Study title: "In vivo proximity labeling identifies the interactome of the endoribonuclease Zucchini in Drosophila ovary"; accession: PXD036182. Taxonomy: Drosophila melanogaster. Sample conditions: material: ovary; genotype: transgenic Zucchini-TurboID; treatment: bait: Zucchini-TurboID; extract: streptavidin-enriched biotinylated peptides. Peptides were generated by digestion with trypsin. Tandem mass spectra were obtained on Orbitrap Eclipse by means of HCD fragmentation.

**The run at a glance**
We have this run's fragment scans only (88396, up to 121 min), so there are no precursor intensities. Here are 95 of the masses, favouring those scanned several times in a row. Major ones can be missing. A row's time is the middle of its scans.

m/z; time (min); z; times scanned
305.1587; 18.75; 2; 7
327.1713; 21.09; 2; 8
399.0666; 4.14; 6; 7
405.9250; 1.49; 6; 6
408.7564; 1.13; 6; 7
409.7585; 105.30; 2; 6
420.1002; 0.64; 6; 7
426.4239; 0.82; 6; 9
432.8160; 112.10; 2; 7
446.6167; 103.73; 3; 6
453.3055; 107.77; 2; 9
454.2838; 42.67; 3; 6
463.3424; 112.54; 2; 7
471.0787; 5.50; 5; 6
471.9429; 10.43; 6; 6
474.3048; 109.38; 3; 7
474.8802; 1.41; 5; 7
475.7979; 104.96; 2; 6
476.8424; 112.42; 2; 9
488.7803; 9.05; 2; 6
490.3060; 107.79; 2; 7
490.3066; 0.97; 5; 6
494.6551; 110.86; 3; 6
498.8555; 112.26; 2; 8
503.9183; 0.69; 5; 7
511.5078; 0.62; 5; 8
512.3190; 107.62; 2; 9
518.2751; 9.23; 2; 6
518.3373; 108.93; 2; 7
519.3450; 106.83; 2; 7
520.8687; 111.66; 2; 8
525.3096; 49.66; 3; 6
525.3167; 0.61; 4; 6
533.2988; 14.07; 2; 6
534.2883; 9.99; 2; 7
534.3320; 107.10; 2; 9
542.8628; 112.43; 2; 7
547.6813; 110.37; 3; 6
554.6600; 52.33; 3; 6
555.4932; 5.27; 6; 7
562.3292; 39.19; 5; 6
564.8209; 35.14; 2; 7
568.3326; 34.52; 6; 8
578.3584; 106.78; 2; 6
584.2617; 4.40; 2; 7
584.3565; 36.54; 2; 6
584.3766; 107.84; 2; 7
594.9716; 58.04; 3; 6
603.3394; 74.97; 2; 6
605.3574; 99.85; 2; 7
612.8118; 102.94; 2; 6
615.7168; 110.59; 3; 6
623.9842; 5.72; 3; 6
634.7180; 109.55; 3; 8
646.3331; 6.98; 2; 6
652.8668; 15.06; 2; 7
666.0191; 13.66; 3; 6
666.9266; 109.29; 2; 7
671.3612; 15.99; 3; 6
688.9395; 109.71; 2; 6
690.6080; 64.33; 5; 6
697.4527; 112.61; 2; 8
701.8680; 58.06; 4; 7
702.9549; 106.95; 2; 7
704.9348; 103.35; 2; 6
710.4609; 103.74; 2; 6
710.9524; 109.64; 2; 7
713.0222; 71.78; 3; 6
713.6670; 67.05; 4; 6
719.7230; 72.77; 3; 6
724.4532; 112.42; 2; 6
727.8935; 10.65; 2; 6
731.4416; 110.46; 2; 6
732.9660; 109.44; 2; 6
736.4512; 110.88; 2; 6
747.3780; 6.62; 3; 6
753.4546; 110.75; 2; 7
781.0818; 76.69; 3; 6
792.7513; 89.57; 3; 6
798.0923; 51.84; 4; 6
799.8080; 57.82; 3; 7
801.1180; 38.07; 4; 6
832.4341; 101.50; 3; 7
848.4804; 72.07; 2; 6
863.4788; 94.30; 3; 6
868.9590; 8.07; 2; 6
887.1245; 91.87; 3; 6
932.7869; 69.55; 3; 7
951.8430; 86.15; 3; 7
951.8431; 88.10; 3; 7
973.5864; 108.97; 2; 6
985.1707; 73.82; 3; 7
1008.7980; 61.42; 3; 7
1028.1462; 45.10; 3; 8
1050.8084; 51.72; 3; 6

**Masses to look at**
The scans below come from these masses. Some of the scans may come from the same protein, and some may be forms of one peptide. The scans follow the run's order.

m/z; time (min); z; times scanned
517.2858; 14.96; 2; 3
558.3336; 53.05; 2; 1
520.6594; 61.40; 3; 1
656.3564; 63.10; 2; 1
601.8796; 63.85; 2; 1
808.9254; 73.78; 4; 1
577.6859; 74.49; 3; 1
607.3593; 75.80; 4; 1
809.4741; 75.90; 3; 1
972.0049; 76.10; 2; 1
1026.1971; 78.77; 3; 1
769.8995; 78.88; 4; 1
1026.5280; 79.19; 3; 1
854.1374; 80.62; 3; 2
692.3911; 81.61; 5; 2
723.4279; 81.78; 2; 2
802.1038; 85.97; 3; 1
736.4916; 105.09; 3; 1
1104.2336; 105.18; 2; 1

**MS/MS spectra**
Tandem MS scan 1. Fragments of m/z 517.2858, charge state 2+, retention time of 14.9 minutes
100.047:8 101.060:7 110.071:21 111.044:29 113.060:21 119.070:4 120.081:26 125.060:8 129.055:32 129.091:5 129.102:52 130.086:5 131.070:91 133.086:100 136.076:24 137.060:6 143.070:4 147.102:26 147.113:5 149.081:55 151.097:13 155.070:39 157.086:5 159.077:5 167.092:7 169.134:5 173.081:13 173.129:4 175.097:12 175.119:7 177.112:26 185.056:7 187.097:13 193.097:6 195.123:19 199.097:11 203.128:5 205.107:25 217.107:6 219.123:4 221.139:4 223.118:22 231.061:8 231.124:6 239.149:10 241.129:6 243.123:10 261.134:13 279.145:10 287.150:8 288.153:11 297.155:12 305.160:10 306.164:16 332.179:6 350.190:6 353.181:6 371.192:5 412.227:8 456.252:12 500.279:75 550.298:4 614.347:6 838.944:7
Proposed peptide: unassigned

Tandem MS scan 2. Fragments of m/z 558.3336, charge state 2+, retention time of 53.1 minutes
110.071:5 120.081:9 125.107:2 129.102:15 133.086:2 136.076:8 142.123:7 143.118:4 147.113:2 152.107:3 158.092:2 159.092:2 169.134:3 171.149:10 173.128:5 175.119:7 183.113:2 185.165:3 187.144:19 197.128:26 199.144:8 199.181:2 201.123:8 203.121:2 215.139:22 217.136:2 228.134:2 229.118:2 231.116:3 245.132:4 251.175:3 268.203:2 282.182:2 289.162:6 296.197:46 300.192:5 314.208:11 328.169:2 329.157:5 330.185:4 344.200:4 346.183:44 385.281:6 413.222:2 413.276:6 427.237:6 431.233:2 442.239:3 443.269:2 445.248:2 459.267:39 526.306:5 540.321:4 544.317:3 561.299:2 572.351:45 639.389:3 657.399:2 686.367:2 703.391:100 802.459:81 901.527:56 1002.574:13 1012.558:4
Proposed peptide: LTVVMLLGGGR
Est. probability: 99%
Source protein: Protein arginine N-methyltransferase 5 (csul, Q9U6Y9)
Labelled peaks:
110.071 5 ?
120.081 9 ?
125.107 2 ?
129.102 15 ?
133.086 2 ?
136.076 8 ?
142.123 7 ?
143.118 4 ?
147.113 2 ?
152.107 3 ?
158.092 2 y1-NH3
159.092 2 ?
169.134 3 ?
171.149 10 internal VV-CO
173.128 5 internal TV-CO
175.119 7 y1
183.113 2 internal TV-H2O
185.165 3 ?
187.144 19 a2
197.128 26 b2-H2O
199.144 8 internal VV
199.181 2 ?
201.123 8 internal TV
203.121 2 internal VM-CO
215.139 22 b2
217.136 2 internal ML-CO
228.134 2 internal LGG
229.118 2 ?
231.116 3 internal VM
245.132 4 internal ML
251.175 3 ?
268.203 2 ?
282.182 2 internal TVV-H2O
289.162 6 y3
296.197 46 b3-H2O
300.192 5 internal TVV
314.208 11 b3
328.169 2 ?
329.157 5 y4-NH3
330.185 4 internal VVM
344.200 4 internal VML
346.183 44 y4
385.281 6 a4
413.222 2 ?
413.276 6 b4
427.237 6 ?
431.233 2 internal TVVM
442.239 3 y5-NH3
443.269 2 internal VVML
445.248 2 ?
459.267 39 y5
526.306 5 b5-H2O
540.321 4 ?
544.317 3 b5
561.299 2 ?
572.351 45 y6
639.389 3 b6-H2O
657.399 2 b6
686.367 2 y7-NH3
703.391 100 y7
802.459 81 y8
901.527 56 y9
1002.574 13 y10
1012.558 4 ?

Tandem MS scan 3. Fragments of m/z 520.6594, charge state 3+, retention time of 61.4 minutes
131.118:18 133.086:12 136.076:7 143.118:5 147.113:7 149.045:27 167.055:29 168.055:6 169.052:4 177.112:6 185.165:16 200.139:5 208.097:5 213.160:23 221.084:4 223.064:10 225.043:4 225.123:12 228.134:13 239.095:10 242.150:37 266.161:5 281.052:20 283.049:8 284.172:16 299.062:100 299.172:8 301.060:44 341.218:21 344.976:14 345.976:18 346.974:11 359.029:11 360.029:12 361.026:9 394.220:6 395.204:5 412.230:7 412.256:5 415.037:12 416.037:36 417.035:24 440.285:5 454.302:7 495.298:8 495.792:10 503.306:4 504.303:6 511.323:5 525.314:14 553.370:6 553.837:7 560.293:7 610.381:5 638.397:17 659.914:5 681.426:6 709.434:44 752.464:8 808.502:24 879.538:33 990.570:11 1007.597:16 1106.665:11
Proposed peptide: LQVLVQAVALLQHK
Est. probability: 99%
Source protein: Integrator complex subunit 1 (IntS1, Q9W1C5)
Labelled peaks:
131.118 18 ?
133.086 12 ?
136.076 7 ?
143.118 5 ?
147.113 7 y1
149.045 27 ?
167.055 29 ?
168.055 6 ?
169.052 4 ?
177.112 6 ?
185.165 16 ?
200.139 5 ?
208.097 5 ?
213.160 23 ?
221.084 4 ?
223.064 10 ?
225.043 4 ?
225.123 12 b2-NH3
228.134 13 ?
239.095 10 ?
242.150 37 b2
266.161 5 y2-H2O
281.052 20 ?
283.049 8 ?
284.172 16 y2
299.062 100 ?
299.172 8 internal VQA
301.060 44 ?
341.218 21 b3
344.976 14 ?
345.976 18 ?
346.974 11 ?
359.029 11 ?
360.029 12 ?
361.026 9 ?
394.220 6 y3-H2O
395.204 5 y3-NH3
412.230 7 y3
412.256 5 internal LVQA
415.037 12 ?
416.037 36 ?
417.035 24 ?
440.285 5 internal QVLV
454.302 7 b4
495.298 8 ?
495.792 10 y9-NH3²⁺
503.306 4 ?
504.303 6 y9²⁺
511.323 5 ?
525.314 14 y4
553.370 6 b5
553.837 7 y10²⁺
560.293 7 ?
610.381 5 y11²⁺
638.397 17 y5
659.914 5 y12²⁺
681.426 6 b6
709.434 44 y6
752.464 8 b7
808.502 24 y7
879.538 33 y8
990.570 11 y9-NH3
1007.597 16 y9
1106.665 11 y10

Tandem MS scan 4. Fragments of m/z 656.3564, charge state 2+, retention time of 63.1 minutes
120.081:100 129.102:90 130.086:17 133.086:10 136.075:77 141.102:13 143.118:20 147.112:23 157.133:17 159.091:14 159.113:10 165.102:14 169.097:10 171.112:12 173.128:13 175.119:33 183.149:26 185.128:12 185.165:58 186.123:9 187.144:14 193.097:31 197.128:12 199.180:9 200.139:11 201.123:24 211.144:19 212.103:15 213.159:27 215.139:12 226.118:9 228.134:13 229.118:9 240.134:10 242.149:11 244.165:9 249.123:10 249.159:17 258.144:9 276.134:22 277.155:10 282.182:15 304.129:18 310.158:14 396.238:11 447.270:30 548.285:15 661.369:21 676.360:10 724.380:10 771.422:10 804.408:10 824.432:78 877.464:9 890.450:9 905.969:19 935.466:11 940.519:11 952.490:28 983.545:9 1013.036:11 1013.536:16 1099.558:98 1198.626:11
Proposed peptide: IVFQYLEMLR
Est. probability: 90%
Source protein: Insulin-degrading enzyme (Ide, P22817)
Labelled peaks:
120.081 100 F immonium
129.102 90 ?
130.086 17 ?
133.086 10 ?
136.075 77 Y immonium
141.102 13 ?
143.118 20 ?
147.112 23 ?
157.133 17 ?
159.091 14 ?
159.113 10 ?
165.102 14 ?
169.097 10 ?
171.112 12 ?
173.128 13 ?
175.119 33 y1
183.149 26 ?
185.128 12 ?
185.165 58 a2
186.123 9 ?
187.144 14 ?
193.097 31 ?
197.128 12 ?
199.180 9 ?
200.139 11 ?
201.123 24 ?
211.144 19 ?
212.103 15 ?
213.159 27 b2
215.139 12 ?
226.118 9 ?
228.134 13 ?
229.118 9 ?
240.134 10 ?
242.149 11 ?
244.165 9 ?
249.123 10 ?
249.159 17 internal YL-CO
258.144 9 ?
276.134 22 internal FQ
277.155 10 internal YL
282.182 15 ?
304.129 18 ?
310.158 14 ?
396.238 11 ?
447.270 30 ?
548.285 15 y4
661.369 21 y5
676.360 10 ?
724.380 10 ?
771.422 10 ?
804.408 10 ?
824.432 78 y6
877.464 9 ?
890.450 9 ?
905.969 19 ?
935.466 11 y7-NH3
940.519 11 ?
952.490 28 y7
983.545 9 ?
1013.036 11 ?
1013.536 16 ?
1099.558 98 y8
1198.626 11 y9

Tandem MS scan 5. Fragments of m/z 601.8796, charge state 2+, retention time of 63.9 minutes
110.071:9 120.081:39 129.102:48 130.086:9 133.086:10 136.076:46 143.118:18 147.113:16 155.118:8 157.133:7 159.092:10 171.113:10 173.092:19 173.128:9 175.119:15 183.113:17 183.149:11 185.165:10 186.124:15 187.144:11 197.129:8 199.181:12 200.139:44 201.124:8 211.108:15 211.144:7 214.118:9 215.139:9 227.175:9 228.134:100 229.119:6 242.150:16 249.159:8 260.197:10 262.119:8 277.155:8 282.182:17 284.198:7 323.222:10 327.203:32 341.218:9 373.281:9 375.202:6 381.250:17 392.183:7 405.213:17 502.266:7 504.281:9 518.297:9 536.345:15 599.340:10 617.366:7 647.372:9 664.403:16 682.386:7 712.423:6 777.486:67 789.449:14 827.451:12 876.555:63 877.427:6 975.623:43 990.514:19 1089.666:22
Proposed peptide: INVVLQYLLK
Est. probability: 99%
Source protein: LD21442p (scaf6, Q59E33)
Labelled peaks:
110.071 9 ?
120.081 39 ?
129.102 48 y1-H2O
130.086 9 y1-NH3
133.086 10 ?
136.076 46 Y immonium
143.118 18 ?
147.113 16 y1
155.118 8 ?
157.133 7 ?
159.092 10 ?
171.113 10 ?
173.092 19 ?
173.128 9 ?
175.119 15 ?
183.113 17 ?
183.149 11 ?
185.165 10 ?
186.124 15 internal NV-CO
187.144 11 ?
197.129 8 ?
199.181 12 internal LL-CO
200.139 44 a2
201.124 8 ?
211.108 15 b2-NH3
211.144 7 ?
214.118 9 internal NV
215.139 9 ?
227.175 9 internal LL
228.134 100 b2
229.119 6 ?
242.150 16 internal LQ
249.159 8 internal YL-CO
260.197 10 y2
262.119 8 ?
277.155 8 internal YL
282.182 17 ?
284.198 7 ?
323.222 10 ?
327.203 32 b3
341.218 9 internal VLQ
373.281 9 y3
375.202 6 ?
381.250 17 ?
392.183 7 ?
405.213 17 internal LQY
502.266 7 ?
504.281 9 internal VLQY
518.297 9 internal LQYL
536.345 15 y4
599.340 10 ?
617.366 7 ?
647.372 9 y5-NH3
664.403 16 y5
682.386 7 ?
712.423 6 ?
777.486 67 y6
789.449 14 ?
827.451 12 ?
876.555 63 y7
877.427 6 ?
975.623 43 y8
990.514 19 ?
1089.666 22 y9

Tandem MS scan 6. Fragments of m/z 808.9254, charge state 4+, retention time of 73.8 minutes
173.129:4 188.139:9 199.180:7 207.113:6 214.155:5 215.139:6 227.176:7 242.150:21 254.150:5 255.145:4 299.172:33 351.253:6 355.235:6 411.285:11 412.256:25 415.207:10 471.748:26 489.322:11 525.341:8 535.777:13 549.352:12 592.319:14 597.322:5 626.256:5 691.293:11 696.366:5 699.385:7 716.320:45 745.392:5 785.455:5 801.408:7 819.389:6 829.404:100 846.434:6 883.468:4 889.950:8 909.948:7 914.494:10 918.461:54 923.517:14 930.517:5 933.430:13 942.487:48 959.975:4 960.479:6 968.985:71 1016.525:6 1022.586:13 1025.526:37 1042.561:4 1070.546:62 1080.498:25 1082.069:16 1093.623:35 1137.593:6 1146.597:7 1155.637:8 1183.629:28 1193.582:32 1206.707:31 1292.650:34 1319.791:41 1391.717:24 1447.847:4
Proposed peptide: RVDDTELIQLLTGSSNVVVLFNKNNC[Carbamidomethyl]QR
Est. probability: 99%
Source protein: GH08893p (Dmel\CG11790, Q8SWX6)
Labelled peaks:
173.129 4 ?
188.139 9 ?
199.180 7 internal LI-CO
207.113 6 ?
214.155 5 internal IQ-CO
215.139 6 internal LT
227.176 7 internal LI
242.150 21 internal IQ
254.150 5 ?
255.145 4 ?
299.172 33 ?
351.253 6 ?
355.235 6 internal LIQ
411.285 11 ?
412.256 25 internal NVVV
415.207 10 b7²⁺
471.748 26 b8²⁺
489.322 11 ?
525.341 8 ?
535.777 13 b9²⁺
549.352 12 ?
592.319 14 b10²⁺
597.322 5 ?
626.256 5 ?
691.293 11 y5
696.366 5 y11²⁺
699.385 7 b12²⁺
716.320 45 b6
745.392 5 ?
785.455 5 ?
801.408 7 a7
819.389 6 y6
829.404 100 b7
846.434 6 y14²⁺
883.468 4 ?
889.950 8 y15²⁺
909.948 7 y16-NH3²⁺
914.494 10 a8
918.461 54 y16²⁺
923.517 14 ?
930.517 5 ?
933.430 13 y7
942.487 48 b8
959.975 4 y17-H2O²⁺
960.479 6 y17-NH3²⁺
968.985 71 y17²⁺
1016.525 6 y18-H2O²⁺
1022.586 13 ?
1025.526 37 y18²⁺
1042.561 4 ?
1070.546 62 b9
1080.498 25 y8
1082.069 16 y19²⁺
1093.623 35 ?
1137.593 6 y20-NH3²⁺
1146.597 7 ?
1155.637 8 a10
1183.629 28 b10
1193.582 32 y9
1206.707 31 ?
1292.650 34 y10
1319.791 41 ?
1391.717 24 y11
1447.847 4 ?

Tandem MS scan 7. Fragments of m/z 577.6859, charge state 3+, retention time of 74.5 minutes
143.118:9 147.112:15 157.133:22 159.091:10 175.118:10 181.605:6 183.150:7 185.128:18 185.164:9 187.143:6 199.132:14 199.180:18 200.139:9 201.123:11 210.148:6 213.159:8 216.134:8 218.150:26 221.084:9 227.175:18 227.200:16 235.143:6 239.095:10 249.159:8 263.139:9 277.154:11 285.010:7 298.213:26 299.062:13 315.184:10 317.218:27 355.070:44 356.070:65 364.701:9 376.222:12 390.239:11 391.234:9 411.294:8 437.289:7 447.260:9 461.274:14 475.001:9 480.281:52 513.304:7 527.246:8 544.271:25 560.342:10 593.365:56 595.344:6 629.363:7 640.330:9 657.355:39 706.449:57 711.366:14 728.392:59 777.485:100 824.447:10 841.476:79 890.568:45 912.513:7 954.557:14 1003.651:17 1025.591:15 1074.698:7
Proposed peptide: SKVDNIALLALIYVAK
Est. probability: 99%
Source protein: Integrator complex subunit 1 (IntS1, Q9W1C5)
Labelled peaks:
143.118 9 ?
147.112 15 y1
157.133 22 internal IA-CO
159.091 10 ?
175.118 10 ?
181.605 6 ?
183.150 7 ?
185.128 18 internal IA
185.164 9 ?
187.143 6 ?
199.132 14 ?
199.180 18 internal LL-CO
200.139 9 y2-H2O
201.123 11 y2-NH3
210.148 6 ?
213.159 8 ?
216.134 8 b2
218.150 26 y2
221.084 9 ?
227.175 18 internal LL
227.200 16 ?
235.143 6 internal YV-CO
239.095 10 ?
249.159 8 internal IY-CO
263.139 9 internal YV
277.154 11 internal IY
285.010 7 ?
298.213 26 internal IAL
299.062 13 ?
315.184 10 ?
317.218 27 y3
355.070 44 ?
356.070 65 ?
364.701 9 b7²⁺
376.222 12 internal IYV
390.239 11 internal LIY
391.234 9 ?
411.294 8 internal IALL
437.289 7 ?
447.260 9 internal IYVA
461.274 14 internal ALIY
475.001 9 ?
480.281 52 y4
513.304 7 b10²⁺
527.246 8 b5-NH3
544.271 25 b5
560.342 10 ?
593.365 56 y5
595.344 6 ?
629.363 7 a6
640.330 9 b6-NH3
657.355 39 b6
706.449 57 y6
711.366 14 b7-NH3
728.392 59 b7
777.485 100 y7
824.447 10 b8-NH3
841.476 79 b8
890.568 45 y8
912.513 7 ?
954.557 14 b9
1003.651 17 y9
1025.591 15 b10
1074.698 7 y10

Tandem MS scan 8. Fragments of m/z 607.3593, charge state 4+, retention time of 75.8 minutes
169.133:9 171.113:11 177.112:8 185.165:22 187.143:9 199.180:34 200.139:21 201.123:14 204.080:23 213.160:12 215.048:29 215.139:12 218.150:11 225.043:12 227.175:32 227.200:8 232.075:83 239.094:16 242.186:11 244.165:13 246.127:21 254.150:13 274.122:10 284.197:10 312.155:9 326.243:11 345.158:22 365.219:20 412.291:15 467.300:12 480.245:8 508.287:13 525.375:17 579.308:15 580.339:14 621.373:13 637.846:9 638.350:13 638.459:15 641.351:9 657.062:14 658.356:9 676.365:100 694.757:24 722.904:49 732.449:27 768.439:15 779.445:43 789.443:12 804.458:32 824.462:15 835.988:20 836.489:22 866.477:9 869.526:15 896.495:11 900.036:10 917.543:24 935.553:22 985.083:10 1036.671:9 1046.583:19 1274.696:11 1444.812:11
Proposed peptide: AC[Carbamidomethyl]ILVAKLIGLDLELKPVDFAK
Est. probability: 99%
Source protein: Glutathione S transferase E13, isoform A (GstE13, Q7JVI6)
Labelled peaks:
169.133 9 ?
171.113 11 internal VA
177.112 8 ?
185.165 22 internal LV-CO
187.143 9 ?
199.180 34 internal IL-CO
200.139 21 y2-H2O
201.123 14 y2-NH3
204.080 23 a2
213.160 12 internal LV
215.048 29 ?
215.139 12 ?
218.150 11 y2
225.043 12 ?
227.175 32 internal IL
227.200 8 ?
232.075 83 b2
239.094 16 ?
242.186 11 internal KL
244.165 13 ?
246.127 21 internal C[Carbamidomethyl]I-CO
254.150 13 ?
274.122 10 internal C[Carbamidomethyl]I
284.197 10 internal LVA
312.155 9 internal PVD
326.243 11 internal ILV
345.158 22 b3
365.219 20 y3
412.291 15 internal LVAK
467.300 12 ?
480.245 8 y4
508.287 13 ?
525.375 17 ?
579.308 15 y5
580.339 14 y10²⁺
621.373 13 ?
637.846 9 y11²⁺
638.350 13 y11²⁺ 13C
638.459 15 ?
641.351 9 ?
657.062 14 y18³⁺
658.356 9 y6-H2O
676.365 100 y6
694.757 24 y19³⁺
722.904 49 y13²⁺
732.449 27 y20³⁺
768.439 15 ?
779.445 43 y14²⁺
789.443 12 ?
804.458 32 y7
824.462 15 ?
835.988 20 y15²⁺
836.489 22 y15²⁺ 13C
866.477 9 ?
869.526 15 b8
896.495 11 ?
900.036 10 y16²⁺
917.543 24 y8
935.553 22 y17²⁺
985.083 10 y18²⁺
1036.671 9 ?
1046.583 19 y9
1274.696 11 y11
1444.812 11 y13

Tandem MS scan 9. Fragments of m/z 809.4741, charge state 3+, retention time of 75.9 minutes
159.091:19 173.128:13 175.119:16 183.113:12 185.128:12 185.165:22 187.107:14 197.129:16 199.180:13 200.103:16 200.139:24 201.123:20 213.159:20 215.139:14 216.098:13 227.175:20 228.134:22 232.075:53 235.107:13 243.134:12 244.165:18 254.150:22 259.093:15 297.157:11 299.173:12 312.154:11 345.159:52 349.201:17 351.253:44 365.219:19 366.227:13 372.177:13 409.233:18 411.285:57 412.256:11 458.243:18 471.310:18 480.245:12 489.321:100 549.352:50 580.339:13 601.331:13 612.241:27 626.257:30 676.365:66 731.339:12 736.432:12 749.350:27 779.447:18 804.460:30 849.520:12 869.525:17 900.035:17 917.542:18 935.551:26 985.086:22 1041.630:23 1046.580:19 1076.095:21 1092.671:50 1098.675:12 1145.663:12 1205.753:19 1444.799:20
Same neutral mass as scan 8, in a different charge state and at about the same time. Shared peaks include that scan's y8, y9, y10²⁺, y13, y14²⁺, y16²⁺, y17²⁺ and y18²⁺.
Proposed peptide: AC[Carbamidomethyl]ILVAKLIGLDLELKPVDFAK
Est. probability: 99%
Source protein: Glutathione S transferase E13, isoform A (GstE13, Q7JVI6)
Labelled peaks:
159.091 19 ?
173.128 13 ?
175.119 16 ?
183.113 12 y3²⁺
185.128 12 ?
185.165 22 ?
187.107 14 ?
197.129 16 ?
199.180 13 ?
200.103 16 ?
200.139 24 y2-H2O
201.123 20 y2-NH3
213.159 20 ?
215.139 14 ?
216.098 13 ?
227.175 20 ?
228.134 22 ?
232.075 53 b2
235.107 13 ?
243.134 12 ?
244.165 18 ?
254.150 22 ?
259.093 15 ?
297.157 11 ?
299.173 12 ?
312.154 11 internal PVD
345.159 52 b3
349.201 17 ?
351.253 44 ?
365.219 19 y3
366.227 13 ?
372.177 13 ?
409.233 18 ?
411.285 57 ?
412.256 11 ?
458.243 18 b4
471.310 18 ?
480.245 12 y4
489.321 100 ?
549.352 50 ?
580.339 13 y10²⁺
601.331 13 ?
612.241 27 ?
626.257 30 ?
676.365 66 y6
731.339 12 ?
736.432 12 ?
749.350 27 ?
779.447 18 y14²⁺
804.460 30 y7
849.520 12 ?
869.525 17 b8
900.035 17 y16²⁺
917.542 18 y8
935.551 26 y17²⁺
985.086 22 y18²⁺
1041.630 23 y19²⁺
1046.580 19 y9
1076.095 21 ?
1092.671 50 ?
1098.675 12 ?
1145.663 12 ?
1205.753 19 ?
1444.799 20 y13

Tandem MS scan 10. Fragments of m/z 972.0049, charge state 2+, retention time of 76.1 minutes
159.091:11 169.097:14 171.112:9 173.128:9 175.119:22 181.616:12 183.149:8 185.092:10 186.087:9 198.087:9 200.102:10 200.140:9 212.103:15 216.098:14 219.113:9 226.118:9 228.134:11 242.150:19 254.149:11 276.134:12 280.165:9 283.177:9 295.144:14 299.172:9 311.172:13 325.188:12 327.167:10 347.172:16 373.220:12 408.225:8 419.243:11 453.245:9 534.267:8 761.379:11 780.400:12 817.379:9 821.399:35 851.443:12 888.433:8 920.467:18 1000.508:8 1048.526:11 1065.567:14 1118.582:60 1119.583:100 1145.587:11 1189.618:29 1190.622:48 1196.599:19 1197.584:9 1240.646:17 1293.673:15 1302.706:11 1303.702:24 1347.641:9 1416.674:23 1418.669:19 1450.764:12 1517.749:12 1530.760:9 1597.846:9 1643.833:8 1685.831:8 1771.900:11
Proposed peptide: FAQFFIAPLFTPSATER
Est. probability: 90%
Source protein: Insulin-degrading enzyme (Ide, P22817)
Labelled peaks:
159.091 11 ?
169.097 14 ?
171.112 9 ?
173.128 9 ?
175.119 22 y1
181.616 12 ?
183.149 8 ?
185.092 10 ?
186.087 9 ?
198.087 9 ?
200.102 10 ?
200.140 9 ?
212.103 15 ?
216.098 14 ?
219.113 9 b2
226.118 9 ?
228.134 11 ?
242.150 19 ?
254.149 11 ?
276.134 12 ?
280.165 9 ?
283.177 9 ?
295.144 14 ?
299.172 9 ?
311.172 13 ?
325.188 12 ?
327.167 10 ?
347.172 16 b3
373.220 12 ?
408.225 8 ?
419.243 11 ?
453.245 9 ?
534.267 8 ?
761.379 11 y7
780.400 12 ?
817.379 9 ?
821.399 35 ?
851.443 12 ?
888.433 8 ?
920.467 18 ?
1000.508 8 ?
1048.526 11 ?
1065.567 14 ?
1118.582 60 y10
1119.583 100 ?
1145.587 11 ?
1189.618 29 y11
1190.622 48 ?
1196.599 19 ?
1197.584 9 ?
1240.646 17 ?
1293.673 15 ?
1302.706 11 y12
1303.702 24 ?
1347.641 9 ?
1416.674 23 ?
1418.669 19 ?
1450.764 12 ?
1517.749 12 ?
1530.760 9 ?
1597.846 9 ?
1643.833 8 ?
1685.831 8 ?
1771.900 11 ?

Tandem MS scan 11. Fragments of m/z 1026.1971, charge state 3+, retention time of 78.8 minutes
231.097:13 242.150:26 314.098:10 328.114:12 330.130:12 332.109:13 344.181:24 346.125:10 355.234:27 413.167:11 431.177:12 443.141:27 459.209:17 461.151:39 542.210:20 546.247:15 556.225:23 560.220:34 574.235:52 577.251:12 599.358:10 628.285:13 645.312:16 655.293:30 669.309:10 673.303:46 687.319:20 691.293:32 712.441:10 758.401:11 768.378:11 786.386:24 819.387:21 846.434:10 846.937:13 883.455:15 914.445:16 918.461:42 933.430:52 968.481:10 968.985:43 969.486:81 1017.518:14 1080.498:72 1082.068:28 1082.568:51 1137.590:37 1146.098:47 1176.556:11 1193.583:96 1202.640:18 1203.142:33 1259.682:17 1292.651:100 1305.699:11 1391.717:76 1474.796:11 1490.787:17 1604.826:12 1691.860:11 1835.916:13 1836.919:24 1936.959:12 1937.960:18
Relative to scan 6, the neutral mass is about 156.10 Da lighter. Recurring here: that scan's y8, y9, y10, y11, y14²⁺, y16²⁺, y17²⁺ and y19²⁺. Moved by the same mass: that scan's b6 to 560.220 (b5 here), b7 to 673.303 (b6 here), b8 to 786.386 (b7 here), b9 to 914.445 (b8 here).
Proposed peptide: VDDTELIQLLTGSSNVVVLFNKNNC[Carbamidomethyl]QR
Est. probability: 99%
Source protein: GH08893p (Dmel\CG11790, Q8SWX6)
Labelled peaks:
231.097 13 internal TE
242.150 26 internal IQ
314.098 10 internal DDT-H2O
328.114 12 internal DTE-H2O
330.130 12 b3
332.109 13 internal DDT
344.181 24 internal TEL
346.125 10 internal DTE
355.234 27 internal LIQ
413.167 11 b4-H2O
431.177 12 b4
443.141 27 ?
459.209 17 internal DTEL
461.151 39 internal DDTE
542.210 20 b5-H2O
546.247 15 ?
556.225 23 ?
560.220 34 b5
574.235 52 ?
577.251 12 y4
599.358 10 ?
628.285 13 ?
645.312 16 a6
655.293 30 b6-H2O
669.309 10 ?
673.303 46 b6
687.319 20 ?
691.293 32 y5
712.441 10 ?
758.401 11 ?
768.378 11 b7-H2O
786.386 24 b7
819.387 21 y6
846.434 10 y14²⁺
846.937 13 y14²⁺ 13C
883.455 15 ?
914.445 16 b8
918.461 42 y16²⁺
933.430 52 y7
968.481 10 ?
968.985 43 y17²⁺
969.486 81 y17²⁺ 13C
1017.518 14 ?
1080.498 72 y8
1082.068 28 y19²⁺
1082.568 51 y19²⁺ 13C
1137.590 37 y20-NH3²⁺
1146.098 47 y20²⁺
1176.556 11 y9-NH3
1193.583 96 y9
1202.640 18 y21²⁺
1203.142 33 y21²⁺ 13C
1259.682 17 ?
1292.651 100 y10
1305.699 11 ?
1391.717 76 y11
1474.796 11 ?
1490.787 17 y12
1604.826 12 y13
1691.860 11 y14
1835.916 13 y16
1836.919 24 y16 13C
1936.959 12 y17
1937.960 18 y17 13C

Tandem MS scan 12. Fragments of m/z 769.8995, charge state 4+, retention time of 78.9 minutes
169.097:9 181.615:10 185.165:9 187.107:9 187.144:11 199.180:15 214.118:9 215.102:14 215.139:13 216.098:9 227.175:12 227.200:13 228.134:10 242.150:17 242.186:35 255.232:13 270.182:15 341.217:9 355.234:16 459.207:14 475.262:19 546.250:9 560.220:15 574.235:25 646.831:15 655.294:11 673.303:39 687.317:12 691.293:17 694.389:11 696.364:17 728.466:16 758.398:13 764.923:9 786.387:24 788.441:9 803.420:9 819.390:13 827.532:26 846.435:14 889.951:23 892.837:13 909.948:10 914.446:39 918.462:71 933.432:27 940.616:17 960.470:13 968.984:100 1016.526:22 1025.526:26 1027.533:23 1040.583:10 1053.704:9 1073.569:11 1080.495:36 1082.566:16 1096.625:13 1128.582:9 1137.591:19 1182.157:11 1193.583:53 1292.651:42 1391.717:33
Same neutral mass as scan 11, at another charge and at about the same time. The peaks in common include that scan's y7, y8, y9, y10, y11, y14²⁺, y16²⁺ and y17²⁺.
Proposed peptide: VDDTELIQLLTGSSNVVVLFNKNNC[Carbamidomethyl]QR
Est. probability: 99%
Source protein: GH08893p (Dmel\CG11790, Q8SWX6)
Labelled peaks:
169.097 9 ?
181.615 10 ?
185.165 9 ?
187.107 9 a2
187.144 11 internal LT-CO
199.180 15 internal LI-CO
214.118 9 internal NV
215.102 14 b2
215.139 13 internal LT
216.098 9 ?
227.175 12 internal LI
227.200 13 ?
228.134 10 ?
242.150 17 internal IQ
242.186 35 ?
255.232 13 ?
270.182 15 ?
341.217 9 ?
355.234 16 internal LIQ
459.207 14 internal DTEL
475.262 19 ?
546.250 9 ?
560.220 15 b5
574.235 25 ?
646.831 15 y10²⁺
655.294 11 b6-H2O
673.303 39 b6
687.317 12 ?
691.293 17 y5
694.389 11 ?
696.364 17 y11²⁺
728.466 16 ?
758.398 13 ?
764.923 9 ?
786.387 24 b7
788.441 9 ?
803.420 9 ?
819.390 13 y6
827.532 26 ?
846.435 14 y14²⁺
889.951 23 y15²⁺
892.837 13 ?
909.948 10 y16-NH3²⁺
914.446 39 b8
918.462 71 y16²⁺
933.432 27 y7
940.616 17 ?
960.470 13 y17-NH3²⁺
968.984 100 y17²⁺
1016.526 22 y18-H2O²⁺
1025.526 26 y18²⁺
1027.533 23 b9
1040.583 10 ?
1053.704 9 ?
1073.569 11 ?
1080.495 36 y8
1082.566 16 ?
1096.625 13 ?
1128.582 9 ?
1137.591 19 y20-NH3²⁺
1182.157 11 ?
1193.583 53 y9
1292.651 42 y10
1391.717 33 y11
Looks chimeric with: IATEALLVLQQLVK [z=2] - y6 (728.466) | y7 (827.532) | y8 (940.616) | y9 (1053.704)

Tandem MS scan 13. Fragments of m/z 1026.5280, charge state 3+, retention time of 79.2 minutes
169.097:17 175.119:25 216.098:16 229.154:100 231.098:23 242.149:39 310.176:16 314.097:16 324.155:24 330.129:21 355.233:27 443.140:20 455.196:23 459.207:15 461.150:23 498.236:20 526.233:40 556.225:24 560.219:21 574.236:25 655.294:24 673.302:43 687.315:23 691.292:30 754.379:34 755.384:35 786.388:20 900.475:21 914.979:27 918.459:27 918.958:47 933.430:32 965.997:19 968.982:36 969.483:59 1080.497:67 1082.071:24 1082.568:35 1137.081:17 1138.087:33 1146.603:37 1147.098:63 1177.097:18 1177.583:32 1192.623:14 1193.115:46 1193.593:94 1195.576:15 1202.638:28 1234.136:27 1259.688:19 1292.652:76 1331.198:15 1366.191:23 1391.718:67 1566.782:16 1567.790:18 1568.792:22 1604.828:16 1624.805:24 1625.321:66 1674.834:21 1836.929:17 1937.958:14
Proposed peptide: VDDTELIQLLTGSSNVVVLFNKNNC[Carbamidomethyl]QR via the M+1 peak
Est. probability: 40%
Also possible: VDDTELIQLLTGSSN[Deamidated]VVVLFNKNNC[Carbamidomethyl]QR (25%); VDDTELIQ[Deamidated]LLTGSSNVVVLFNKNNC[Carbamidomethyl]QR (10%)
Source protein: GH08893p (Dmel\CG11790, Q8SWX6), if the peptide is right
Labelled peaks (top candidate):
169.097 17 ?
175.119 25 y1
216.098 16 ?
229.154 100 ?
231.098 23 ?
242.149 39 ?
310.176 16 ?
314.097 16 ?
324.155 24 ?
330.129 21 b3
355.233 27 internal LIQ
443.140 20 ?
455.196 23 ?
459.207 15 internal DTEL
461.150 23 internal DDTE
498.236 20 ?
526.233 40 ?
556.225 24 ?
560.219 21 b5
574.236 25 ?
655.294 24 b6-H2O
673.302 43 b6
687.315 23 ?
691.292 30 y5
754.379 34 ?
755.384 35 ?
786.388 20 b7
900.475 21 ?
914.979 27 ?
918.459 27 y16²⁺
918.958 47 y16²⁺ 13C
933.430 32 y7
965.997 19 ?
968.982 36 y17²⁺
969.483 59 y17²⁺ 13C
1080.497 67 y8
1082.071 24 y19²⁺
1082.568 35 y19²⁺ 13C
1137.081 17 y20-H2O²⁺
1138.087 33 ?
1146.603 37 ?
1147.098 63 ?
1177.097 18 ?
1177.583 32 ?
1192.623 14 ?
1193.115 46 ?
1193.593 94 ?
1195.576 15 ?
1202.638 28 y21²⁺
1234.136 27 ?
1259.688 19 ?
1292.652 76 y10
1331.198 15 ?
1366.191 23 ?
1391.718 67 y11
1566.782 16 ?
1567.790 18 ?
1568.792 22 ?
1604.828 16 y13
1624.805 24 ?
1625.321 66 ?
1674.834 21 y14-NH3
1836.929 17 ?
1937.958 14 ?

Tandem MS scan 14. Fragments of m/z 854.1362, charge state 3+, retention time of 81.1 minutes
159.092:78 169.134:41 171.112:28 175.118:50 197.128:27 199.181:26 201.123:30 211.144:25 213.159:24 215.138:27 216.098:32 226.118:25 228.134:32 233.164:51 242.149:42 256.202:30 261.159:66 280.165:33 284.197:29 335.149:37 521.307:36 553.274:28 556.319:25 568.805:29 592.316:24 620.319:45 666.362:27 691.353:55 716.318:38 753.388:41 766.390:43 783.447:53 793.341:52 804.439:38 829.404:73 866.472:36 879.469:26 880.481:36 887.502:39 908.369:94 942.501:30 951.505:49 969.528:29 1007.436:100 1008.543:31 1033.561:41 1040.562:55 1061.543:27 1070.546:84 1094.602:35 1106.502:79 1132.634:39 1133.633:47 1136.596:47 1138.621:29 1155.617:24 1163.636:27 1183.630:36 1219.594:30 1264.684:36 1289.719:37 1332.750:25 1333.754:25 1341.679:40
Compared with scan 6, this peptide measures about 672.29 Da lighter. The peaks in common include scan 6's b6, b7, b8, b9, b10 and b10²⁺. Moved by the same mass: that scan's y9 to 521.307 (y4 here).
Proposed peptide: RVDDTELIQLLTGSSNVVVLFNK
Est. probability: 90%
Source protein: GH08893p (Dmel\CG11790, Q8SWX6)
Labelled peaks:
159.092 78 ?
169.134 41 ?
171.112 28 ?
175.118 50 ?
197.128 27 ?
199.181 26 ?
201.123 30 ?
211.144 25 ?
213.159 24 ?
215.138 27 ?
216.098 32 ?
226.118 25 ?
228.134 32 ?
233.164 51 ?
242.149 42 ?
256.202 30 ?
261.159 66 y2
280.165 33 ?
284.197 29 ?
335.149 37 ?
521.307 36 y4
553.274 28 ?
556.319 25 ?
568.805 29 ?
592.316 24 b10²⁺
620.319 45 ?
666.362 27 ?
691.353 55 ?
716.318 38 b6
753.388 41 ?
766.390 43 ?
783.447 53 ?
793.341 52 ?
804.439 38 ?
829.404 73 b7
866.472 36 ?
879.469 26 ?
880.481 36 ?
887.502 39 ?
908.369 94 ?
942.501 30 b8
951.505 49 ?
969.528 29 ?
1007.436 100 ?
1008.543 31 ?
1033.561 41 ?
1040.562 55 ?
1061.543 27 ?
1070.546 84 b9
1094.602 35 ?
1106.502 79 ?
1132.634 39 ?
1133.633 47 ?
1136.596 47 ?
1138.621 29 ?
1155.617 24 ?
1163.636 27 y11
1183.630 36 b10
1219.594 30 ?
1264.684 36 y12
1289.719 37 ?
1332.750 25 ?
1333.754 25 ?
1341.679 40 ?

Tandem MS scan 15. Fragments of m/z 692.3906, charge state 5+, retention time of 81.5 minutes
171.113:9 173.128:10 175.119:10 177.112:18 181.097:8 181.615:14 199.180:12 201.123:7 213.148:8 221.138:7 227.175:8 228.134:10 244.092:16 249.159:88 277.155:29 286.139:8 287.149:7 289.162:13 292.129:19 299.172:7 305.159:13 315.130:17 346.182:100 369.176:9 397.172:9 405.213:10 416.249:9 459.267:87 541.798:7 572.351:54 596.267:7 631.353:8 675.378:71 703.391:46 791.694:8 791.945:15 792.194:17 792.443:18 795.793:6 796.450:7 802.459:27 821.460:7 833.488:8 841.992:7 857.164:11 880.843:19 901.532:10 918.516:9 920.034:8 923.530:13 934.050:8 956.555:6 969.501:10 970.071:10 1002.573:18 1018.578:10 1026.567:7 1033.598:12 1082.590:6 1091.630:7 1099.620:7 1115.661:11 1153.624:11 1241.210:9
Relative to scan 2, the neutral mass is about 2342.26 Da heavier. The peaks in common include that scan's y3, y4, y5, y6, y7, y8, y9 and y10.
Proposed peptide: LYQDAVQAALLDRVSAAEAKTKLTVVMLLGGGR
Est. probability: 99%
Source protein: Protein arginine N-methyltransferase 5 (csul, Q9U6Y9)
Labelled peaks:
171.113 9 internal AV
173.128 10 internal TV-CO
175.119 10 y1
177.112 18 ?
181.097 8 ?
181.615 14 ?
199.180 12 internal LL-CO
201.123 7 internal TV
213.148 8 ?
221.138 7 ?
227.175 8 internal LL
228.134 10 internal VQ
244.092 16 internal QD
249.159 88 a2
277.155 29 b2
286.139 8 internal DAV
287.149 7 ?
289.162 13 y3
292.129 19 internal YQ
299.172 7 internal AVQ
305.159 13 ?
315.130 17 internal QDA
346.182 100 y4
369.176 9 ?
397.172 9 ?
405.213 10 b3
416.249 9 ?
459.267 87 y5
541.798 7 ?
572.351 54 y6
596.267 7 ?
631.353 8 ?
675.378 71 ?
703.391 46 y7
791.694 8 ?
791.945 15 ?
792.194 17 ?
792.443 18 ?
795.793 6 y23³⁺
796.450 7 ?
802.459 27 y8
821.460 7 ?
833.488 8 y24³⁺
841.992 7 ?
857.164 11 y25³⁺
880.843 19 y26³⁺
901.532 10 y9
918.516 9 ?
920.034 8 ?
923.530 13 y27³⁺
934.050 8 ?
956.555 6 y28³⁺
969.501 10 ?
970.071 10 ?
1002.573 18 y10
1018.578 10 y30³⁺
1026.567 7 ?
1033.598 12 ?
1082.590 6 ?
1091.630 7 ?
1099.620 7 ?
1115.661 11 y11
1153.624 11 ?
1241.210 9 y24-NH3²⁺

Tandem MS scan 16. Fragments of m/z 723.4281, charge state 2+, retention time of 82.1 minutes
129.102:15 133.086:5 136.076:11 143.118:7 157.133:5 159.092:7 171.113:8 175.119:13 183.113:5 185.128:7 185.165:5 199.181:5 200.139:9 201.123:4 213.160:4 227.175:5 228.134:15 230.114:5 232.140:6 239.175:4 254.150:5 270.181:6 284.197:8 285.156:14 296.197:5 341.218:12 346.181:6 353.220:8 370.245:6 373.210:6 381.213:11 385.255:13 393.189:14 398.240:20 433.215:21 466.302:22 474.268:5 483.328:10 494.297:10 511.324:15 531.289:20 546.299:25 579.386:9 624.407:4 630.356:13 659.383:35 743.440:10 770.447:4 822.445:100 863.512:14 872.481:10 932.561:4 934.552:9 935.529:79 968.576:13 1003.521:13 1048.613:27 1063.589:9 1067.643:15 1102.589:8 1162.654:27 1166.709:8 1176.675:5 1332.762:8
Proposed peptide: LGVLEAPAFIFLR
Est. probability: 90%
Source protein: GH08893p (Dmel\CG11790, Q8SWX6)
Labelled peaks:
129.102 15 ?
133.086 5 ?
136.076 11 ?
143.118 7 a2
157.133 5 ?
159.092 7 ?
171.113 8 b2
175.119 13 y1
183.113 5 ?
185.128 7 ?
185.165 5 ?
199.181 5 ?
200.139 9 ?
201.123 4 ?
213.160 4 ?
227.175 5 ?
228.134 15 ?
230.114 5 ?
232.140 6 ?
239.175 4 ?
254.150 5 ?
270.181 6 b3
284.197 8 ?
285.156 14 ?
296.197 5 ?
341.218 12 ?
346.181 6 ?
353.220 8 ?
370.245 6 ?
373.210 6 ?
381.213 11 ?
385.255 13 ?
393.189 14 ?
398.240 20 ?
433.215 21 ?
466.302 22 ?
474.268 5 ?
483.328 10 ?
494.297 10 b5-H2O
511.324 15 ?
531.289 20 ?
546.299 25 ?
579.386 9 ?
624.407 4 ?
630.356 13 ?
659.383 35 ?
743.440 10 ?
770.447 4 ?
822.445 100 ?
863.512 14 y7
872.481 10 ?
932.561 4 ?
934.552 9 y8
935.529 79 ?
968.576 13 ?
1003.521 13 ?
1048.613 27 ?
1063.589 9 y9
1067.643 15 ?
1102.589 8 ?
1162.654 27 ?
1166.709 8 ?
1176.675 5 y10
1332.762 8 y12

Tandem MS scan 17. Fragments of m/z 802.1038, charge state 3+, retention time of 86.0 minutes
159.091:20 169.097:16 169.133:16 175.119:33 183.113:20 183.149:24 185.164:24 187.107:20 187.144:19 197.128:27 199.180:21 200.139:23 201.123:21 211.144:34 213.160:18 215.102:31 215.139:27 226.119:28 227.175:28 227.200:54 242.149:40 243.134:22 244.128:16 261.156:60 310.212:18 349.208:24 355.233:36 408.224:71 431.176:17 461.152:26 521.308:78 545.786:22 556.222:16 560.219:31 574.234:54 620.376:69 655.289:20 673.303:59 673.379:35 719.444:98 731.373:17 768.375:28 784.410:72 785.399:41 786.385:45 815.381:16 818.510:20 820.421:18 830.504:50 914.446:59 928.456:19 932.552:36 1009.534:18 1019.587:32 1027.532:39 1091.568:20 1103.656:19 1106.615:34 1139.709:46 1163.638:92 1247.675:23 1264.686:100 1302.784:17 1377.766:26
Against scan 14, this peptide measures about 156.10 Da lighter. The peaks in common include scan 14's y2, y4, y11 and y12. Shifted by that mass: that scan's b6 to 560.219 (b5 here), b7 to 673.303 (b6 here), b8 to 786.385 (b7 here), b9 to 914.446 (b8 here), b10 to 1027.532 (b9 here).
Proposed peptide: VDDTELIQLLTGSSNVVVLFNK
Est. probability: 99%
Source protein: GH08893p (Dmel\CG11790, Q8SWX6)
Labelled peaks:
159.091 20 ?
169.097 16 ?
169.133 16 ?
175.119 33 ?
183.113 20 ?
183.149 24 ?
185.164 24 internal VL-CO
187.107 20 a2
187.144 19 internal LT-CO
197.128 27 internal LT-H2O
199.180 21 internal LI-CO
200.139 23 ?
201.123 21 ?
211.144 34 ?
213.160 18 internal VL
215.102 31 b2
215.139 27 internal LT
226.119 28 ?
227.175 28 internal LI
227.200 54 ?
242.149 40 internal IQ
243.134 22 internal EL
244.128 16 y2-NH3
261.156 60 y2
310.212 18 ?
349.208 24 ?
355.233 36 internal LIQ
408.224 71 y3
431.176 17 b4
461.152 26 internal DDTE
521.308 78 y4
545.786 22 ?
556.222 16 ?
560.219 31 b5
574.234 54 ?
620.376 69 y5
655.289 20 b6-H2O
673.303 59 b6
673.379 35 ?
719.444 98 y6
731.373 17 ?
768.375 28 b7-H2O
784.410 72 ?
785.399 41 ?
786.385 45 b7
815.381 16 ?
818.510 20 y7
820.421 18 ?
830.504 50 ?
914.446 59 b8
928.456 19 ?
932.552 36 y8
1009.534 18 ?
1019.587 32 y9
1027.532 39 b9
1091.568 20 ?
1103.656 19 ?
1106.615 34 y10
1139.709 46 ?
1163.638 92 y11
1247.675 23 ?
1264.686 100 y12
1302.784 17 ?
1377.766 26 y13

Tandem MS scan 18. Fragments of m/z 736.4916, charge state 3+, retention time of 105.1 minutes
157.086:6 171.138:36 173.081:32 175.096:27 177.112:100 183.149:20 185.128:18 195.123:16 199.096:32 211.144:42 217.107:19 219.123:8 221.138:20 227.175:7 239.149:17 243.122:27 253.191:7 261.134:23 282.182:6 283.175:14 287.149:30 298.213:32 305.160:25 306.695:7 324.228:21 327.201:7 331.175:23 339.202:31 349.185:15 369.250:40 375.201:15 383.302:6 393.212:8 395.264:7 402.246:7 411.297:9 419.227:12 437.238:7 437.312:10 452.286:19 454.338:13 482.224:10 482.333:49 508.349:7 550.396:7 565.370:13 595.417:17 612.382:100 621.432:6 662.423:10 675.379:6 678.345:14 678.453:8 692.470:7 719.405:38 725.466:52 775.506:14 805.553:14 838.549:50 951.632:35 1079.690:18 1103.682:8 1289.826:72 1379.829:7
Proposed peptide: LALLAIPLIPLQLILPLAVGR
Est. probability: 99%
Source protein: Uncharacterized protein, isoform C (Dmel\CG9706, A0A4D6K3L8)
Labelled peaks:
157.086 6 ?
171.138 36 ?
173.081 32 ?
175.096 27 ?
177.112 100 ?
183.149 20 ?
185.128 18 b2
195.123 16 ?
199.096 32 ?
211.144 42 ?
217.107 19 ?
219.123 8 ?
221.138 20 ?
227.175 7 ?
239.149 17 ?
243.122 27 ?
253.191 7 ?
261.134 23 ?
282.182 6 internal AIP
283.175 14 ?
287.149 30 ?
298.213 32 b3
305.160 25 ?
306.695 7 y6²⁺
324.228 21 internal IPL
327.201 7 ?
331.175 23 ?
339.202 31 internal PLQ
349.185 15 ?
369.250 40 internal ALLA
375.201 15 ?
383.302 6 a4
393.212 8 ?
395.264 7 internal LAIP
402.246 7 y4
411.297 9 b4
419.227 12 ?
437.238 7 ?
437.312 10 internal IPLI
452.286 19 internal IPLQ
454.338 13 a5
482.224 10 ?
482.333 49 b5
508.349 7 ?
550.396 7 ?
565.370 13 internal PLQLI
595.417 17 b6
612.382 100 y6
621.432 6 ?
662.423 10 internal PLIPLQ
675.379 6 ?
678.345 14 ?
678.453 8 internal PLQLIL
692.470 7 b7
719.405 38 ?
725.466 52 y7
775.506 14 ?
805.553 14 b8
838.549 50 y8
951.632 35 y9
1079.690 18 y10
1103.682 8 ?
1289.826 72 y12
1379.829 7 ?

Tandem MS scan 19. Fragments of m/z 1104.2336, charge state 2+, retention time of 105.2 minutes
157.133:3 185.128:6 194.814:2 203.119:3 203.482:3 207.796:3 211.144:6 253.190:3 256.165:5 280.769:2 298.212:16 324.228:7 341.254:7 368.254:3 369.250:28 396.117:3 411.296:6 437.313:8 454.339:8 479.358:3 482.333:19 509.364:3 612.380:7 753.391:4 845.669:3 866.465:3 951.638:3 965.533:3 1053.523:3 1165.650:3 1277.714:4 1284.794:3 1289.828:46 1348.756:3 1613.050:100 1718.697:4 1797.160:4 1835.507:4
The same neutral mass as scan 18, in a different charge state and at about the same time. Recurring here: scan 18's b2, b3, b4, b5, y6, y9 and y12.
Proposed peptide: LALLAIPLIPLQLILPLAVGR
Est. probability: 90%
Source protein: Uncharacterized protein, isoform C (Dmel\CG9706, A0A4D6K3L8)
Labelled peaks:
157.133 3 a2
185.128 6 b2
194.814 2 ?
203.119 3 ?
203.482 3 ?
207.796 3 ?
211.144 6 internal IP
253.190 3 ?
256.165 5 ?
280.769 2 ?
298.212 16 b3
324.228 7 internal IPL
341.254 7 ?
368.254 3 ?
369.250 28 internal ALLA
396.117 3 ?
411.296 6 b4
437.313 8 internal IPLI
454.339 8 a5
479.358 3 ?
482.333 19 b5
509.364 3 ?
612.380 7 y6
753.391 4 ?
845.669 3 ?
866.465 3 ?
951.638 3 y9
965.533 3 ?
1053.523 3 ?
1165.650 3 ?
1277.714 4 ?
1284.794 3 ?
1289.828 46 y12
1348.756 3 ?
1613.050 100 y15
1718.697 4 ?
1797.160 4 y17
1835.507 4 ?

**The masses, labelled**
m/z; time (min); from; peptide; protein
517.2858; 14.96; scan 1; not assigned; -
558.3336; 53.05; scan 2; LTVVMLLGGGR; csul
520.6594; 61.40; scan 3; LQVLVQAVALLQHK; IntS1
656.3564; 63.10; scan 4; IVFQYLEMLR; Ide
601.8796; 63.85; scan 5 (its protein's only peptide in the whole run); INVVLQYLLK; scaf6 (rests on one peptide)
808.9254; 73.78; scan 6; RVDDTELIQLLTGSSNVVVLFNKNNC[Carbamidomethyl]QR; GH08893p (Q8SWX6)
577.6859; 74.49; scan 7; SKVDNIALLALIYVAK; IntS1
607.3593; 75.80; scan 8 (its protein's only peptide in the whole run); AC[Carbamidomethyl]ILVAKLIGLDLELKPVDFAK; GstE13 (rests on one peptide)
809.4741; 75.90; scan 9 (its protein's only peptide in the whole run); AC[Carbamidomethyl]ILVAKLIGLDLELKPVDFAK; GstE13 (rests on one peptide)
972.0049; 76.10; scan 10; FAQFFIAPLFTPSATER; Ide
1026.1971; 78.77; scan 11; VDDTELIQLLTGSSNVVVLFNKNNC[Carbamidomethyl]QR; GH08893p (Q8SWX6)
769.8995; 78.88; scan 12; VDDTELIQLLTGSSNVVVLFNKNNC[Carbamidomethyl]QR; GH08893p (Q8SWX6)
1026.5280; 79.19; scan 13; VDDTELIQLLTGSSNVVVLFNKNNC[Carbamidomethyl]QR via the M+1 peak (only a guess); GH08893p (Q8SWX6), if the peptide is right
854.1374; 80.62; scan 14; RVDDTELIQLLTGSSNVVVLFNK; GH08893p (Q8SWX6)
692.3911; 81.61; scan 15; LYQDAVQAALLDRVSAAEAKTKLTVVMLLGGGR; csul
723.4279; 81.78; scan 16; LGVLEAPAFIFLR; GH08893p (Q8SWX6)
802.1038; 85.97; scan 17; VDDTELIQLLTGSSNVVVLFNK; GH08893p (Q8SWX6)
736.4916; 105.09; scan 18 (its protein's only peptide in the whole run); LALLAIPLIPLQLILPLAVGR; Uncharacterized protein, isoform C (A0A4D6K3L8) (rests on one peptide)
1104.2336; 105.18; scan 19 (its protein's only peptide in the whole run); LALLAIPLIPLQLILPLAVGR; Uncharacterized protein, isoform C (A0A4D6K3L8) (rests on one peptide)

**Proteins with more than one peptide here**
- Scans 2 and 15: 2 peptides of Protein arginine N-methyltransferase 5 (csul, Q9U6Y9). These scans cover residues 312-344 of its 610 residues.
- Scans 3 and 7: 2 peptides of Integrator complex subunit 1 (IntS1, Q9W1C5). These scans cover residues 131-146 and 1819-1832 of its 2053 residues.
- Scans 4 and 10: 2 peptides of Insulin-degrading enzyme (Ide, P22817). These scans cover residues 138-154 and 366-375 of its 990 residues.
- Scans 6, 11, 12, 14, 16 and 17: 5 peptides of GH08893p (Dmel\CG11790, Q8SWX6). These scans cover residues 24-51 and 197-209 of its 302 residues. Scan 13 may belong here too.